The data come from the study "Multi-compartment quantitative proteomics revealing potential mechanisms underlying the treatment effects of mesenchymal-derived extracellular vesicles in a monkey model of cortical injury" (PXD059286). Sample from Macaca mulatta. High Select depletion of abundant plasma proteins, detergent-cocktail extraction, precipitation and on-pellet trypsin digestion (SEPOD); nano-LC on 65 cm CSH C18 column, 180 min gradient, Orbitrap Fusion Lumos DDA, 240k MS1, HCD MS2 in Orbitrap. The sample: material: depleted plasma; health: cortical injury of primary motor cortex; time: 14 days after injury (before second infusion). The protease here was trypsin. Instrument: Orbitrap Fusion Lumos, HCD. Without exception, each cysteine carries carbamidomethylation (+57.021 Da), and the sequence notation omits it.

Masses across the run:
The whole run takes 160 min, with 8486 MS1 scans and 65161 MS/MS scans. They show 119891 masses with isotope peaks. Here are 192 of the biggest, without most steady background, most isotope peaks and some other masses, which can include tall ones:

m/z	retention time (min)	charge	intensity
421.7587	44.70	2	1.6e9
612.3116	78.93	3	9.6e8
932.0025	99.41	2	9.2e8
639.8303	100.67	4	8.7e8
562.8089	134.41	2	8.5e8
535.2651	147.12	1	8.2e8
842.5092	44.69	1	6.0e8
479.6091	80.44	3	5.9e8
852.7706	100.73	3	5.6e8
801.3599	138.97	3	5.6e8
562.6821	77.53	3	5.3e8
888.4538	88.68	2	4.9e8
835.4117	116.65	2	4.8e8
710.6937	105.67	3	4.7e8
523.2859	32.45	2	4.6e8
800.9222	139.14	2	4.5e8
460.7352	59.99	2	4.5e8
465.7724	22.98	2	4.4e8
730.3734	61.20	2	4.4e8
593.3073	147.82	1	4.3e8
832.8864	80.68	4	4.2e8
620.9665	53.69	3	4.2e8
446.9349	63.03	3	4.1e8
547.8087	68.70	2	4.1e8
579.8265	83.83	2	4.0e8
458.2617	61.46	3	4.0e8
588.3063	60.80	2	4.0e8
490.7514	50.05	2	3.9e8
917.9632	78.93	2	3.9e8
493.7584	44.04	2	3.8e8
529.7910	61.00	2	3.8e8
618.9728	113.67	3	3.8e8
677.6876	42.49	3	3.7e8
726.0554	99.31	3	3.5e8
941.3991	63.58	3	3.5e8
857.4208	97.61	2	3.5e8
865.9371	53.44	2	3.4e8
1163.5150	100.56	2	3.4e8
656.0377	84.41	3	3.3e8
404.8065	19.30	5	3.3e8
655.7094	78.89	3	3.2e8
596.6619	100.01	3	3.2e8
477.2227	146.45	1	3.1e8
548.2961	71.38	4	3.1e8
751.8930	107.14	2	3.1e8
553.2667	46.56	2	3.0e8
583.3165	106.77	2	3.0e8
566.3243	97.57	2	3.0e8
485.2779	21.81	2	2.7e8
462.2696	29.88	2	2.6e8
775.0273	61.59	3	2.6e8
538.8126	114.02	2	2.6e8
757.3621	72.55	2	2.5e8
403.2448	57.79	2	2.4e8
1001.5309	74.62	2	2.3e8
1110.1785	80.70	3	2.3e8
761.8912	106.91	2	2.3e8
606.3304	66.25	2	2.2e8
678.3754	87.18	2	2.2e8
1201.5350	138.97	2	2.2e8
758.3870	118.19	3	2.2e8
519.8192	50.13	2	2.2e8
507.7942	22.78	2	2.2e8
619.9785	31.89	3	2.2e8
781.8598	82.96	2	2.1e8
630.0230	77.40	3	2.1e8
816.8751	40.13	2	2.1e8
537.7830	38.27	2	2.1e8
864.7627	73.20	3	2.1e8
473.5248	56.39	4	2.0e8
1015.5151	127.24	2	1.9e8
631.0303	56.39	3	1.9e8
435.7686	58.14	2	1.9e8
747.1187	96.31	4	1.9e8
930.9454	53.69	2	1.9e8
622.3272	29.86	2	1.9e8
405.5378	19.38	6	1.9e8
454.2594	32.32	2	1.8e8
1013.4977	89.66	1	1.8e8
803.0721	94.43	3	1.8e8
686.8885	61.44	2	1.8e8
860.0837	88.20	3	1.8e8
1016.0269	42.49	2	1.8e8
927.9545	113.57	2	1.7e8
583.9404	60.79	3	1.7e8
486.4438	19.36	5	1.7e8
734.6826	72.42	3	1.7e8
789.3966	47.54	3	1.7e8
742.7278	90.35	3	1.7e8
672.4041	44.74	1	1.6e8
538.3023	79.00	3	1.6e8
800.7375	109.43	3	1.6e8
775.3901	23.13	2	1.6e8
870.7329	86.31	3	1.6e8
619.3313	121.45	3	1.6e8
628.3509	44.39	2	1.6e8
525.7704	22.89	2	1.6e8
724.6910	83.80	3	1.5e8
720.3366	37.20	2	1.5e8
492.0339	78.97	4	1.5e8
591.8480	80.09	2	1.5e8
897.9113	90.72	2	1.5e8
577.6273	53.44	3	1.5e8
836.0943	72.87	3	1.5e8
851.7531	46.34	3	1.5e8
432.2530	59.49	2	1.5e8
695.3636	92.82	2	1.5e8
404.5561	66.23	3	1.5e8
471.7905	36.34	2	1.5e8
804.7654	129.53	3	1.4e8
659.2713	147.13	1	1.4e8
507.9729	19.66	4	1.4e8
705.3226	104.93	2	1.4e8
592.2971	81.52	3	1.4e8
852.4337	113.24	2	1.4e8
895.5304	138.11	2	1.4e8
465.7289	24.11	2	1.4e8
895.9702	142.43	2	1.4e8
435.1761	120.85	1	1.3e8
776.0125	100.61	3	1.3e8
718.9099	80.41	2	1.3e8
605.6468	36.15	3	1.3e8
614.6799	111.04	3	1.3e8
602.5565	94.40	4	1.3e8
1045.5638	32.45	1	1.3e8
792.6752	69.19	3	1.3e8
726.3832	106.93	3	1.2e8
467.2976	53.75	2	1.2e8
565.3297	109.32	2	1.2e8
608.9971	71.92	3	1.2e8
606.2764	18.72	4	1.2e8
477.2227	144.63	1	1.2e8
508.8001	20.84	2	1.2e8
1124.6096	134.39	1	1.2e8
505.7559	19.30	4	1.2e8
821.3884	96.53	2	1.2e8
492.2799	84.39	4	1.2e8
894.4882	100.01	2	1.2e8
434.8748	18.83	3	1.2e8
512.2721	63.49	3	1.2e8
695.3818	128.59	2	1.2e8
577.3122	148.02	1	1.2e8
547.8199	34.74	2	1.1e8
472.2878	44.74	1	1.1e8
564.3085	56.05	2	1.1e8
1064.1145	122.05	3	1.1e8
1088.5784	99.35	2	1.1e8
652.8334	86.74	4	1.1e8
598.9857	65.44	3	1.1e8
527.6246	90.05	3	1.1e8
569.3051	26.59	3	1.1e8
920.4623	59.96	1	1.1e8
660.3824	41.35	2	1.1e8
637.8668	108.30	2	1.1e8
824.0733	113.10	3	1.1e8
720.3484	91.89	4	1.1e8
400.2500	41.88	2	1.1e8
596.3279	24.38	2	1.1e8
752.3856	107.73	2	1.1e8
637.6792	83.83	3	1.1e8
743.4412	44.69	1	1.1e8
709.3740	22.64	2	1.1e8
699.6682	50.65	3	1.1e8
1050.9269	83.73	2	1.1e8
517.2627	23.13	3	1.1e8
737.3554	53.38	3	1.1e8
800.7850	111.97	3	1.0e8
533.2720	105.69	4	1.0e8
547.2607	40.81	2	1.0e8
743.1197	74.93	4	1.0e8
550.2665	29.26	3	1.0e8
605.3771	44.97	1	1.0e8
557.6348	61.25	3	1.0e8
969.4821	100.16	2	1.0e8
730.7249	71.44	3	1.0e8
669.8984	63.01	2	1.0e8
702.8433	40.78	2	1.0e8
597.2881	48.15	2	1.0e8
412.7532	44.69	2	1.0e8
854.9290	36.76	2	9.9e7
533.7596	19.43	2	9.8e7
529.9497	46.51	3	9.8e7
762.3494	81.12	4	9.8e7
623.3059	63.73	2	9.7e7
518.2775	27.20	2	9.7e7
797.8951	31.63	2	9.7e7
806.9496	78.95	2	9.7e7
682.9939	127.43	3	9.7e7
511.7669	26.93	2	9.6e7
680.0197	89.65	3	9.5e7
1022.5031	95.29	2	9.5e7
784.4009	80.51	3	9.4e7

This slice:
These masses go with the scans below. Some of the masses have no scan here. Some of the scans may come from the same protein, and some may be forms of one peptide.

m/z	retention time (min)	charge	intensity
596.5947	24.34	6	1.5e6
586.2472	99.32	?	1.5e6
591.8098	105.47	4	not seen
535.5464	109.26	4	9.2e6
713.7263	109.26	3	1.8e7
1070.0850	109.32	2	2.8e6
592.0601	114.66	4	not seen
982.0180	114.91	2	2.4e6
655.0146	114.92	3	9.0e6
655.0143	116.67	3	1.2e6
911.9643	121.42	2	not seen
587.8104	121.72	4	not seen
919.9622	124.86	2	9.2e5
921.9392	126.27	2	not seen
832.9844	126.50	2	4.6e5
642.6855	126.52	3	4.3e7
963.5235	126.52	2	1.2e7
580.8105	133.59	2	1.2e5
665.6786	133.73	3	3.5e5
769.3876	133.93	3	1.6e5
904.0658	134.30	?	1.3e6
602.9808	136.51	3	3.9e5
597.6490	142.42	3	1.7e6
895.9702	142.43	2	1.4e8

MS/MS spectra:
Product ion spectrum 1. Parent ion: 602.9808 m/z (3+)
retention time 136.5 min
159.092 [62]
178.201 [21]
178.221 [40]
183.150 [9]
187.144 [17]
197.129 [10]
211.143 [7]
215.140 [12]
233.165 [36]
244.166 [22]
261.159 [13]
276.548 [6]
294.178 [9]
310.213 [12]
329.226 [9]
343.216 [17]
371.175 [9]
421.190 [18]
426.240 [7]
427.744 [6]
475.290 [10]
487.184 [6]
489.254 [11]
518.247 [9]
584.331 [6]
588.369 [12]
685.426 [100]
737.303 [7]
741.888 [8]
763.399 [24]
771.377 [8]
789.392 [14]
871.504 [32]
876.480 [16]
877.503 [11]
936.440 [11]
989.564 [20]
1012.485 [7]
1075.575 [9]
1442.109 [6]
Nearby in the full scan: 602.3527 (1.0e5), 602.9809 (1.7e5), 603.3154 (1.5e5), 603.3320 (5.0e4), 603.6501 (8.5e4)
Identified fragments:
159.092: Imm-W
183.150: int(PL-CO)
187.144: int(LT-CO)
197.129: int(LT-H2O)
211.143: int(PL)
215.140: int(LT)
233.165: a2
261.159: b2
343.216: y6 2+
371.175: int(ICP)
421.190: b3
427.744: y7-NH3 2+
475.290: y4
518.247: b4
588.369: y5
685.426: y6
771.377: b7-H2O
789.392: b7
871.504: y7
936.440: b8
1075.575: y9
Best candidate: FICPLTGM[Oxidation]WPINTLK
Posterior probability: 0.99

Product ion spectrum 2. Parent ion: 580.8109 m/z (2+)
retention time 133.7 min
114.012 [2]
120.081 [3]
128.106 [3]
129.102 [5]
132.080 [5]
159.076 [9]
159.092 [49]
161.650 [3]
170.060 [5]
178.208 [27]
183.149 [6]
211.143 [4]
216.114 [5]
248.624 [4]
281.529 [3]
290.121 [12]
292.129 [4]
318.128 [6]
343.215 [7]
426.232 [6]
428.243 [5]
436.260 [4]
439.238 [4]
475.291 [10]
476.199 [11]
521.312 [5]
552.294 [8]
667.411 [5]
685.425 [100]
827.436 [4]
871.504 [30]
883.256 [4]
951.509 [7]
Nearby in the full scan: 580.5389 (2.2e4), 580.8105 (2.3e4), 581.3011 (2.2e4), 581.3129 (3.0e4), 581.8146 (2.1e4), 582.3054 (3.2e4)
Compared with scan 1, this peptide measures about 646.31 Da lighter. The peaks in common include that scan's y4, y6, y6 2+ and y7. Shifted by that mass: scan 1's b8 to 290.121 (b3 here).
Identified fragments:
129.102: y1-H2O
159.076: b2
159.092: Imm-W
183.149: int(PI-CO)
211.143: int(PI)
290.121: b3
318.128: int(MW)
343.215: y6 2+
436.260: y7 2+
475.291: y4
476.199: b4
667.411: y6-H2O
685.425: y6
871.504: y7
Best candidate: TGMWPINTLK
Posterior probability: 0.65

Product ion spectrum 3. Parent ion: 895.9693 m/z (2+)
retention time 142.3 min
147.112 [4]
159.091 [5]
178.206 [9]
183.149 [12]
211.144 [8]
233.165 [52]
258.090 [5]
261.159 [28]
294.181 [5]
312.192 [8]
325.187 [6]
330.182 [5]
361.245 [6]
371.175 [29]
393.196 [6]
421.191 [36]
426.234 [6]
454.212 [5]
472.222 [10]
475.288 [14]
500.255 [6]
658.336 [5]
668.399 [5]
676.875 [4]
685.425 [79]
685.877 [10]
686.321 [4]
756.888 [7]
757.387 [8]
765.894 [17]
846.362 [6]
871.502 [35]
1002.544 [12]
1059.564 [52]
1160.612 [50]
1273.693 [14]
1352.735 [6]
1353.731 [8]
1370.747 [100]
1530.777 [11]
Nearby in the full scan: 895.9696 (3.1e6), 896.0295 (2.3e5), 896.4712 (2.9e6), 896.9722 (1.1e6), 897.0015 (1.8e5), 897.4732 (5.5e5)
Against scan 1, the neutral mass is about 16.00 Da lighter. The peaks in common include that scan's b2, b3, y4, y6 and y7. Shifted by that mass: scan 1's y9 to 1059.564.
Identified fragments:
147.112: y1
159.091: Imm-W
183.149: int(PL-CO)
211.144: int(PL)
233.165: a2
258.090: int(CP)
261.159: b2
294.181: int(PLT-H2O)
312.192: int(PLT)
325.187: int(PIN)
361.245: y3
371.175: int(ICP)
393.196: a3
421.191: b3
426.234: int(PINT)
472.222: int(CPLT)
475.288: y4
500.255: int(PLTGM)
668.399: y6-NH3
676.875: y12-H2O 2+
685.425: y6
685.877: y12 2+
756.888: y13-H2O 2+
757.387: y13-NH3 2+
765.894: y13 2+
871.502: y7
1002.544: y8
1059.564: y9
1160.612: y10
1273.693: y11
1352.735: y12-H2O
1353.731: y12-NH3
1370.747: y12
1530.777: y13
Best candidate: FICPLTGMWPINTLK
Posterior probability: 0.99

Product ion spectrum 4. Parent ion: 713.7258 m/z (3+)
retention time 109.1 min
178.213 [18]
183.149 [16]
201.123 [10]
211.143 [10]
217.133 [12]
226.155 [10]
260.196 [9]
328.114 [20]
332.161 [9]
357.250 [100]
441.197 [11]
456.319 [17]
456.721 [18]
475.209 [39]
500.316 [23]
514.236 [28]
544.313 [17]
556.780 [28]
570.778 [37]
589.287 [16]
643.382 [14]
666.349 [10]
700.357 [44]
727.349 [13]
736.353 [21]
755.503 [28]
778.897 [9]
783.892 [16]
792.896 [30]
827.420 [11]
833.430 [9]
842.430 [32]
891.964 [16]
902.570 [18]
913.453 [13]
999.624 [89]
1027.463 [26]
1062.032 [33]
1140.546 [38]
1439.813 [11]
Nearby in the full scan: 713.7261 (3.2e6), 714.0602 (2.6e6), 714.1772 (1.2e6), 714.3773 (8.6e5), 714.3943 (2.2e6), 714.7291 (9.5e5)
Identified fragments:
183.149: int(LP-CO)
201.123: int(SI)
211.143: int(LP)
226.155: int(PK)
260.196: y2
328.114: int(PDD)
332.161: int(PFS)
357.250: y3
441.197: int(PDDL)
456.319: y4
456.721: b8 2+
475.209: b4
500.316: y9 2+
514.236: b9 2+
544.313: int(PFSIV)
570.778: b10 2+
643.382: int(PFSIVV)
666.349: int(PKPDDL)
700.357: b6
727.349: b13-H2O 2+
736.353: b13 2+
755.503: y7
783.892: b14-H2O 2+
792.896: b14 2+
833.430: b15-H2O 2+
842.430: b15 2+
891.964: b16 2+
902.570: y8
999.624: y9
1027.463: b9
1140.546: b10
1439.813: y13
Best candidate: GRTCPKPDDLPFSIVVPLK
Posterior probability: 0.99

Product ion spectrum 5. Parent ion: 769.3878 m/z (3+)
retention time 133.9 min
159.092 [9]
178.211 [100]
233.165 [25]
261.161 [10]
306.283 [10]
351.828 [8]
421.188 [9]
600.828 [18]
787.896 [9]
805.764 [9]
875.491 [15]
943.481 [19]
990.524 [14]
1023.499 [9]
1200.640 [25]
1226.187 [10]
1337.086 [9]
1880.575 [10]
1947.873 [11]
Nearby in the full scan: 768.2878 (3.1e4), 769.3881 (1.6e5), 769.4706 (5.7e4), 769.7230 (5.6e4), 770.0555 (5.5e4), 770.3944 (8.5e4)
Compared with scan 3, this peptide measures about 515.22 Da heavier. Recurring here: scan 3's b2 and b3. Moved by the same mass, divided by the ion's charge: that scan's y6 to 1200.640 (y10 here), y12 2+ to 943.481 (y16 2+ here), y13 2+ to 1023.499 (y17 2+ here).
Identified fragments:
159.092: Imm-W
233.165: a2
261.161: b2
421.188: b3
600.828: y10 2+
787.896: y13 2+
875.491: y7
943.481: y16 2+
1023.499: y17 2+
1200.640: y10
Best candidate: FICPLTGMWPIN[Deamidated]TLKCTPR
Posterior probability: 0.85

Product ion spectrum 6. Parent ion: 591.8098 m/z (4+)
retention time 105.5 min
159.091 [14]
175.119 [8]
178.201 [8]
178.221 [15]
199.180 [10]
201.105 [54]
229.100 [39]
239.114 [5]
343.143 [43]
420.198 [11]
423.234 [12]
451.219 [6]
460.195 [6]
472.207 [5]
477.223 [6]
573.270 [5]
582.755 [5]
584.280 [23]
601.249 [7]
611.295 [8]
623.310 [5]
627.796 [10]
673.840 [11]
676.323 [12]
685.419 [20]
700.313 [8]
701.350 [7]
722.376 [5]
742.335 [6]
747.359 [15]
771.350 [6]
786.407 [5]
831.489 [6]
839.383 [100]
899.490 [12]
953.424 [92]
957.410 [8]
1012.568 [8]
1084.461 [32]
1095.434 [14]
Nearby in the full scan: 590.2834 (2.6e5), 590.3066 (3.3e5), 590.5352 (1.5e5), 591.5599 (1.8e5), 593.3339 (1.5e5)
Identified fragments:
175.119: y1
199.180: a2
451.219: y12 3+
472.207: y3
584.280: y10 2+
601.249: y4
627.796: y11 2+
676.323: y12 2+
700.313: y5
771.350: y6
899.490: b8
957.410: y8
1012.568: b9
Best candidate: LLQDKFPGIPSPLDAAVECHR via the M+1 peak
Posterior probability: 0.90

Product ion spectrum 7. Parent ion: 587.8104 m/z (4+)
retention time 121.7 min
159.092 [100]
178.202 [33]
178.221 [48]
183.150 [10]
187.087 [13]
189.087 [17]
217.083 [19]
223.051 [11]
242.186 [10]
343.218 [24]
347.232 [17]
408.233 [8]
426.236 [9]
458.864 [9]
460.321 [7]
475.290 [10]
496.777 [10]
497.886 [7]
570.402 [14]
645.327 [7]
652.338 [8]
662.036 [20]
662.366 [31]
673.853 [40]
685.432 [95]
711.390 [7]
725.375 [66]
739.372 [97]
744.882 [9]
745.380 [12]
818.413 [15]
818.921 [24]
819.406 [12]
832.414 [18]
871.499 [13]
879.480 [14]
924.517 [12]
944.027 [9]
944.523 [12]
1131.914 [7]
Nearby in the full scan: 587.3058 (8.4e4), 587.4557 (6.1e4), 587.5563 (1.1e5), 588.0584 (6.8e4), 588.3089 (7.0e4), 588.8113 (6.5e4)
Against scan 3, the neutral mass is about 557.29 Da heavier. The peaks in common include scan 3's y4, y6 and y7.
Identified fragments:
159.092: Imm-W
242.186: y2-H2O
343.218: y6 2+
426.236: int(PINT)
475.290: y4
645.327: b11 2+
673.853: b12 2+
685.432: y6
739.372: b13 2+
832.414: b14 2+
871.499: y7
Best candidate: GGMRRFICPLTGMWPINTLK
Posterior probability: 0.90

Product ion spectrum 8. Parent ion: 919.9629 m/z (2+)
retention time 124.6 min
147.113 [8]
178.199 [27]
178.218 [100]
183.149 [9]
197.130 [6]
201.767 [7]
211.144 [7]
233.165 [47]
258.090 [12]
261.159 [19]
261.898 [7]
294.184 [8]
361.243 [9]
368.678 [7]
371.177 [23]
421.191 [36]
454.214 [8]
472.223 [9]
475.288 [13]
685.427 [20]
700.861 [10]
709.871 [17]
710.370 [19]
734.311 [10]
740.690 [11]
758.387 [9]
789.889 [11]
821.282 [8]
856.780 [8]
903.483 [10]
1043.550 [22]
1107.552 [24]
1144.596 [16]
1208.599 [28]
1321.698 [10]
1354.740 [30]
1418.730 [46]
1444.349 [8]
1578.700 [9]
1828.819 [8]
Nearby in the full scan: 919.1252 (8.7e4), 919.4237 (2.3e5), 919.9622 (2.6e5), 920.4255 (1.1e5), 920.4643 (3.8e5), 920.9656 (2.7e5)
Relative to scan 1, this peptide measures about 31.99 Da heavier. The peaks in common include that scan's b2, b3, y4 and y6. Moved by the same mass: scan 1's y7 to 903.483, y9 to 1107.552.
Identified fragments:
147.113: y1
183.149: int(PL-CO)
211.144: int(PL)
233.165: a2
258.090: int(CP)
261.159: b2
361.243: y3
371.177: int(ICP)
421.191: b3
472.223: int(CPLT)
475.288: y4
685.427: y6
700.861: y12-H2O 2+
709.871: y12 2+
710.370: y12 2+ isotope
789.889: y13 2+
903.483: y7
1043.550: y9-CH4SO
1107.552: y9
1144.596: y10-CH4SO
1208.599: y10
1321.698: y11
1354.740: y12-CH4SO
1418.730: y12
Best candidate: FICPLTGM[Oxidation]W[Dioxidation]PINTLK
Posterior probability: 0.90

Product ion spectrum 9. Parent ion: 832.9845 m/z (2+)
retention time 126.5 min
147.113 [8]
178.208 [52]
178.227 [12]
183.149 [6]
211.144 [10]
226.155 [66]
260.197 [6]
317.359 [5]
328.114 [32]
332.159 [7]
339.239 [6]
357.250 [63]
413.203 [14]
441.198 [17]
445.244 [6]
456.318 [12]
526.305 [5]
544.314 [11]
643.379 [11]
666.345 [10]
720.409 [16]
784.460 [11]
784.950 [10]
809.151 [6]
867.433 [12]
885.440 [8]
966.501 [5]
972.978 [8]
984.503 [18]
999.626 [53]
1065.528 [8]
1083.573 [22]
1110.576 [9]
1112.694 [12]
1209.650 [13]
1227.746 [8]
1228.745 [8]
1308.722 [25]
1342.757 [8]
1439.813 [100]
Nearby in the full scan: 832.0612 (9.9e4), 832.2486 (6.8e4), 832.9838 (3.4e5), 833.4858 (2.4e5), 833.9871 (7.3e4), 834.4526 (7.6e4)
Against scan 4, this peptide measures about 474.20 Da lighter. Shared peaks include that scan's y2, y3, y4, y9 and y13. Moved by the same mass: scan 4's b6 to 226.155 (b2 here), b10 to 666.345 (b6 here).
Identified fragments:
147.113: y1
183.149: int(LP-CO)
211.144: int(LP)
226.155: b2
260.197: y2
328.114: int(PDD)
332.159: int(PFS)
339.239: y3-H2O
357.250: y3
441.198: int(PDDL)
445.244: int(LPFS)
456.318: y4
544.314: int(PFSIV)
643.379: int(PFSIVV)
666.345: b6
720.409: y13 2+
784.460: y14 2+
999.626: y9
1110.576: b10
1112.694: y10
1209.650: b11
1227.746: y11
1228.745: y11 isotope
1308.722: b12
1342.757: y12
1439.813: y13
Best candidate: PKPDDLPFSIVVPLK
Posterior probability: 0.99

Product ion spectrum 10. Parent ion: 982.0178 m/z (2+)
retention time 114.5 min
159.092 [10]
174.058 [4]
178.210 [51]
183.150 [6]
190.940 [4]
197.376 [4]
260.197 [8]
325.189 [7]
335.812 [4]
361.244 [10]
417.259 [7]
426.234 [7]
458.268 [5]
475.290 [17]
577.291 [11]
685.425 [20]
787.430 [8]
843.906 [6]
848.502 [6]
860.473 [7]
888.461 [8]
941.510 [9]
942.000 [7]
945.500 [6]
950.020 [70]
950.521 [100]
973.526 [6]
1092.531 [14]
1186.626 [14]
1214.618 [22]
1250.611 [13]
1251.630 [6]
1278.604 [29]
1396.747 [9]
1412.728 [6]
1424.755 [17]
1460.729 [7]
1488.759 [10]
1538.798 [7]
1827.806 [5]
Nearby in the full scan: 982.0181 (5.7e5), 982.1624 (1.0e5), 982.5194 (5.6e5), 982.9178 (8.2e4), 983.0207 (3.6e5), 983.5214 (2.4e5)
Compared with scan 1, this peptide measures about 156.10 Da heavier. Shared peaks include that scan's y4 and y6. Moved by the same mass: scan 1's b2 to 417.259 (b3 here), b3 to 577.291 (b4 here), b7 to 945.500 (b8 here), b8 to 1092.531 (b9 here).
Identified fragments:
159.092: Imm-W
260.197: y2
325.189: int(PIN)
361.244: y3
417.259: b3
426.234: int(PINT)
458.268: y4-NH3
475.290: y4
577.291: b4
685.425: y6
787.430: b6
843.906: b14-NH3 2+
945.500: b8
950.020: prec-CH4SO 2+
950.521: prec-CH4SO 2+ isotope
1092.531: b9
1214.618: b10-CH4SO
1250.611: a10
1278.604: b10
1424.755: b12-CH4SO
1488.759: b12
1538.798: b13-CH4SO
Best candidate: RFICPLTGM[Oxidation]WPINTLK
Posterior probability: 0.99

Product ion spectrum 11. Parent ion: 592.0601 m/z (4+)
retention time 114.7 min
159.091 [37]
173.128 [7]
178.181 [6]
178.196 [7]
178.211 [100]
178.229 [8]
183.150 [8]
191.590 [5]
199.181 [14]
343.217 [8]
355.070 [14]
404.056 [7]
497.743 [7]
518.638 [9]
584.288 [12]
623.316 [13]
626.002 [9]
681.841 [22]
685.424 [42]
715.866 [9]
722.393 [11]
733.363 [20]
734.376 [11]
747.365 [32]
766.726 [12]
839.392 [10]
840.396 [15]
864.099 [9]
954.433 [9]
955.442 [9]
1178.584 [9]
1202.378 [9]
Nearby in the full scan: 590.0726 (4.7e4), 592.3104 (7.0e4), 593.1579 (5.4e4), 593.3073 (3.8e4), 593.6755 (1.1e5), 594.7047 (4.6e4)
Identified fragments:
159.091: Imm-W
343.217: y6 2+
497.743: b8 2+
681.841: b12 2+
685.424: y6
747.365: b13 2+
840.396: b14 2+
Best candidate: GGM[Oxidation]RRFICPLTGMWPINTLK via the M+1 peak
Posterior probability: 0.60

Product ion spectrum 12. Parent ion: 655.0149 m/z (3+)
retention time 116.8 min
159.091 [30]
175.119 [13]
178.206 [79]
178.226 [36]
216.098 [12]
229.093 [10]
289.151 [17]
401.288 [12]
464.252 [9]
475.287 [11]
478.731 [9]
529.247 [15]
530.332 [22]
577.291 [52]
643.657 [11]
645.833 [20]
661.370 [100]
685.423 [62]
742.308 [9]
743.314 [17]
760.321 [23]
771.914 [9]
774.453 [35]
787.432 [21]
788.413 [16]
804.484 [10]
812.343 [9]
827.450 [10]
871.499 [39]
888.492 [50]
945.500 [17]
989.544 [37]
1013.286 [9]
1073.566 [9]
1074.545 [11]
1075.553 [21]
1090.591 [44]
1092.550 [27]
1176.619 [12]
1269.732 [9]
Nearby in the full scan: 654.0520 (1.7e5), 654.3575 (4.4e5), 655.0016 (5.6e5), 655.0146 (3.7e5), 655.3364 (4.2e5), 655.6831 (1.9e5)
Same neutral mass as scan 10, at another charge, but 2 min later. Recurring here: that scan's b4, b6, b8, b9, y4 and y6.
Identified fragments:
159.091: Imm-W
289.151: b4 2+
464.252: b8-H2O 2+
475.287: y4
577.291: b4
685.423: y6
787.432: b6
871.499: y7
888.492: b7
945.500: b8
1075.553: y9
1092.550: b9
1176.619: y10
Best candidate: RFICPLTGM[Oxidation]WPINTLK
Posterior probability: 0.90
Apparently also in the isolation window: NNKDSNSLTTNIMEILR [z=3] - y1 175.119, b2 229.093, y3 401.288, y4 530.332, y5 661.370, b7 760.321, y6 774.453, y8 989.544, y9 1090.591

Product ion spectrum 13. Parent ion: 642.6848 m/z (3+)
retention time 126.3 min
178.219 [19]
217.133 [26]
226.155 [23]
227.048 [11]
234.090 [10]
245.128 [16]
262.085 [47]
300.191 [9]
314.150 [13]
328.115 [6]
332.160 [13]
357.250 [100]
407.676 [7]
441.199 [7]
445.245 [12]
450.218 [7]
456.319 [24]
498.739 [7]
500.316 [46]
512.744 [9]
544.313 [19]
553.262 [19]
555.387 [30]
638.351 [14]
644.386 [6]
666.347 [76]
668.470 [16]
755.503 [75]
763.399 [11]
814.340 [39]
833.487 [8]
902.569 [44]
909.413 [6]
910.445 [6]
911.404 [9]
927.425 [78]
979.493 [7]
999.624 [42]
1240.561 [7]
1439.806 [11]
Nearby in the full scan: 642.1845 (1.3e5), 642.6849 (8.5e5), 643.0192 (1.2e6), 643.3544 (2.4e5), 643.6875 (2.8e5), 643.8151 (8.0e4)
Compared with scan 4, the neutral mass is about 213.12 Da lighter. Recurring here: that scan's y3, y4, y7, y8, y9, y9 2+ and y13. Moved by the same mass, divided by the ion's charge: that scan's b4 to 262.085 (b2 here), b9 to 814.340 (b7 here), b9 2+ to 407.676 (b7 2+ here), b10 to 927.425 (b8 here).
Identified fragments:
217.133: int(PF-CO)
226.155: int(PK)
234.090: a2
245.128: int(PF)
262.085: b2
300.191: int(SIV)
314.150: int(PFS-H2O)
328.115: int(PDD)
332.160: int(PFS)
357.250: y3
407.676: b7 2+
441.199: int(PDDL)
445.245: int(LPFS)
456.319: y4
500.316: y9 2+
512.744: b9 2+
544.313: int(PFSIV)
553.262: int(PKPDD)
555.387: y5
666.347: int(PKPDDL)
668.470: y6
755.503: y7
814.340: b7
902.569: y8
909.413: b8-H2O
927.425: b8
999.624: y9
1240.561: b11-H2O
1439.806: y13
Best candidate: TCPKPDDLPFSIVVPLK
Posterior probability: 0.99

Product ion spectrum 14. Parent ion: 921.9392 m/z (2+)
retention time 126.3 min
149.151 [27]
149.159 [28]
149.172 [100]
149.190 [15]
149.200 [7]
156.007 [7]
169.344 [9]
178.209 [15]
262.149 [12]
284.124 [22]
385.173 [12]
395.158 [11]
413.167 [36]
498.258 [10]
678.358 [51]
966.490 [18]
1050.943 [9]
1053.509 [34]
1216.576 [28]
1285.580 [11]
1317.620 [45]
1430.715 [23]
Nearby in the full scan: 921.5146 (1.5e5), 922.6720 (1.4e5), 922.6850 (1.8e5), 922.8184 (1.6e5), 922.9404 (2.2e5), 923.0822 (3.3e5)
Identified fragments:
262.149: y2
284.124: b3
385.173: a4
395.158: b4-H2O
413.167: b4
678.358: y6
966.490: y8
1053.509: y9
1216.576: y10
1317.620: y11
1430.715: y12
Best candidate: PGEEITYSCKPGYVSR
Posterior probability: 0.99

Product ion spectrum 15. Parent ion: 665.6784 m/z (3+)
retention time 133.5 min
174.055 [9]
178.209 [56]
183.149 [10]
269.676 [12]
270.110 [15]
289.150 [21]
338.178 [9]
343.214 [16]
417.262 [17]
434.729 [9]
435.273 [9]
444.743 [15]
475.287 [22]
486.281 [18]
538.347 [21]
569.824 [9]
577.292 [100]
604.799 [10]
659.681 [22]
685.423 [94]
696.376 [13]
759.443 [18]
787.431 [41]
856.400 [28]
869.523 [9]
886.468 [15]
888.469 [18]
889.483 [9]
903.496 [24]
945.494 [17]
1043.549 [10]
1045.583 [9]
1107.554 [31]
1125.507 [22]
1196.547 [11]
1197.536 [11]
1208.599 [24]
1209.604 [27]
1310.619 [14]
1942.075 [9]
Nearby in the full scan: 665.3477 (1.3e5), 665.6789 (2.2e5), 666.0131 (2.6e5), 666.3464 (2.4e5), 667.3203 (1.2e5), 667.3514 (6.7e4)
Against scan 12, the neutral mass is about 31.99 Da heavier. The peaks in common include that scan's b4, b4 2+, b6, b8, y4 and y6. Moved by the same mass: scan 12's y7 to 903.496, y9 to 1107.554, y10 to 1208.599.
Identified fragments:
289.150: b4 2+
343.214: y6 2+
417.262: b3
444.743: b7 2+
475.287: y4
577.292: b4
604.799: y10 2+
659.681: prec-H2O 3+
685.423: y6
787.431: b6
886.468: y7-NH3
888.469: b7
903.496: y7
945.494: b8
1043.549: y9-CH4SO
1107.554: y9
1208.599: y10
1209.604: y10 isotope
1310.619: b10
Best candidate: RFICPLTGM[Oxidation]W[Dioxidation]PINTLK
Posterior probability: 0.90

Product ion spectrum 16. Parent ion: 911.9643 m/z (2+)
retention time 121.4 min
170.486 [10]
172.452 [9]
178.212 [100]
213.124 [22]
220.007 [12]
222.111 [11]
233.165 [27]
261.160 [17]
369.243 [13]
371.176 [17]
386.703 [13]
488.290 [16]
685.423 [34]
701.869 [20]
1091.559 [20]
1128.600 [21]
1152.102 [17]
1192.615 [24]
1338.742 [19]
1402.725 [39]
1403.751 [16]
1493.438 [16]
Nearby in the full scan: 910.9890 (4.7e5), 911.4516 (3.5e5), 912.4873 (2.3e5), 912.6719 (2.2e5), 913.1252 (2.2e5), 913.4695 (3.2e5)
Identified fragments:
233.165: a2
261.160: b2
371.176: int(ICP)
685.423: y6
701.869: y12 2+
1091.559: y9
1192.615: y10
1402.725: y12
Best candidate: FICPLTGMW[Dioxidation]PINTLK
Posterior probability: 0.30
Also possible: FICPLTGM[Dioxidation]WPINTLK [0.10]

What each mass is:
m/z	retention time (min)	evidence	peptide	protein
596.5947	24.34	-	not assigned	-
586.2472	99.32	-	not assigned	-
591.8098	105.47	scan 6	LLQDKFPGIPSPLDAAVECHR via the M+1 peak	Hemopexin (G7NE15)
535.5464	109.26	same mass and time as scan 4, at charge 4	GRTCPKPDDLPFSIVVPLK	Beta-2-glycoprotein 1 (G7NJA8)
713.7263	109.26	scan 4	GRTCPKPDDLPFSIVVPLK	Beta-2-glycoprotein 1 (G7NJA8)
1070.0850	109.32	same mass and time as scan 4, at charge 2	GRTCPKPDDLPFSIVVPLK	Beta-2-glycoprotein 1 (G7NJA8)
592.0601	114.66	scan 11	GGM[Oxidation]RRFICPLTGMWPINTLK via the M+1 peak (uncertain)	Beta-2-glycoprotein 1 (G7NJA8), if the peptide is right
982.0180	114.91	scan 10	RFICPLTGM[Oxidation]WPINTLK	Beta-2-glycoprotein 1 (G7NJA8)
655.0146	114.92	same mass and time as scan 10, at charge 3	RFICPLTGM[Oxidation]WPINTLK	Beta-2-glycoprotein 1 (G7NJA8)
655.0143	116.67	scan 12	RFICPLTGM[Oxidation]WPINTLK	Beta-2-glycoprotein 1 (G7NJA8)
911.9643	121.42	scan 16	FICPLTGMW[Dioxidation]PINTLK (only a guess)	Beta-2-glycoprotein 1 (G7NJA8), if the peptide is right
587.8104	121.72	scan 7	GGMRRFICPLTGMWPINTLK	Beta-2-glycoprotein 1 (G7NJA8)
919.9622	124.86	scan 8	FICPLTGM[Oxidation]W[Dioxidation]PINTLK	Beta-2-glycoprotein 1 (G7NJA8)
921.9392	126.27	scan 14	PGEEITYSCKPGYVSR	Beta-2-glycoprotein 1 (G7NJA8)
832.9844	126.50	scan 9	PKPDDLPFSIVVPLK	Beta-2-glycoprotein 1 (G7NJA8)
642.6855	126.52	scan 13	TCPKPDDLPFSIVVPLK	Beta-2-glycoprotein 1 (G7NJA8)
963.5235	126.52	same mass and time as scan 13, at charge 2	TCPKPDDLPFSIVVPLK	Beta-2-glycoprotein 1 (G7NJA8)
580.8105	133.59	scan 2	TGMWPINTLK (uncertain)	Beta-2-glycoprotein 1 (G7NJA8), if the peptide is right
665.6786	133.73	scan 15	RFICPLTGM[Oxidation]W[Dioxidation]PINTLK	Beta-2-glycoprotein 1 (G7NJA8)
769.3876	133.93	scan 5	FICPLTGMWPIN[Deamidated]TLKCTPR	Beta-2-glycoprotein 1 (G7NJA8)
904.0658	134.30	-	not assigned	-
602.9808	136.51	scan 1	FICPLTGM[Oxidation]WPINTLK	Beta-2-glycoprotein 1 (G7NJA8)
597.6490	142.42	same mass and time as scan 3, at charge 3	FICPLTGMWPINTLK	Beta-2-glycoprotein 1 (G7NJA8)
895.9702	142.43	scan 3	FICPLTGMWPINTLK	Beta-2-glycoprotein 1 (G7NJA8)

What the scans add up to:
- Scans 1, 3, 4, 5, 7, 8, 9, 10, 12, 13, 14 and 15: 8 peptides of Beta-2-glycoprotein 1 (EGK_08894, G7NJA8). These scans cover residues 20-38 and 43-82 of its 345 residues. Scans 2, 11 and 16 may belong here too.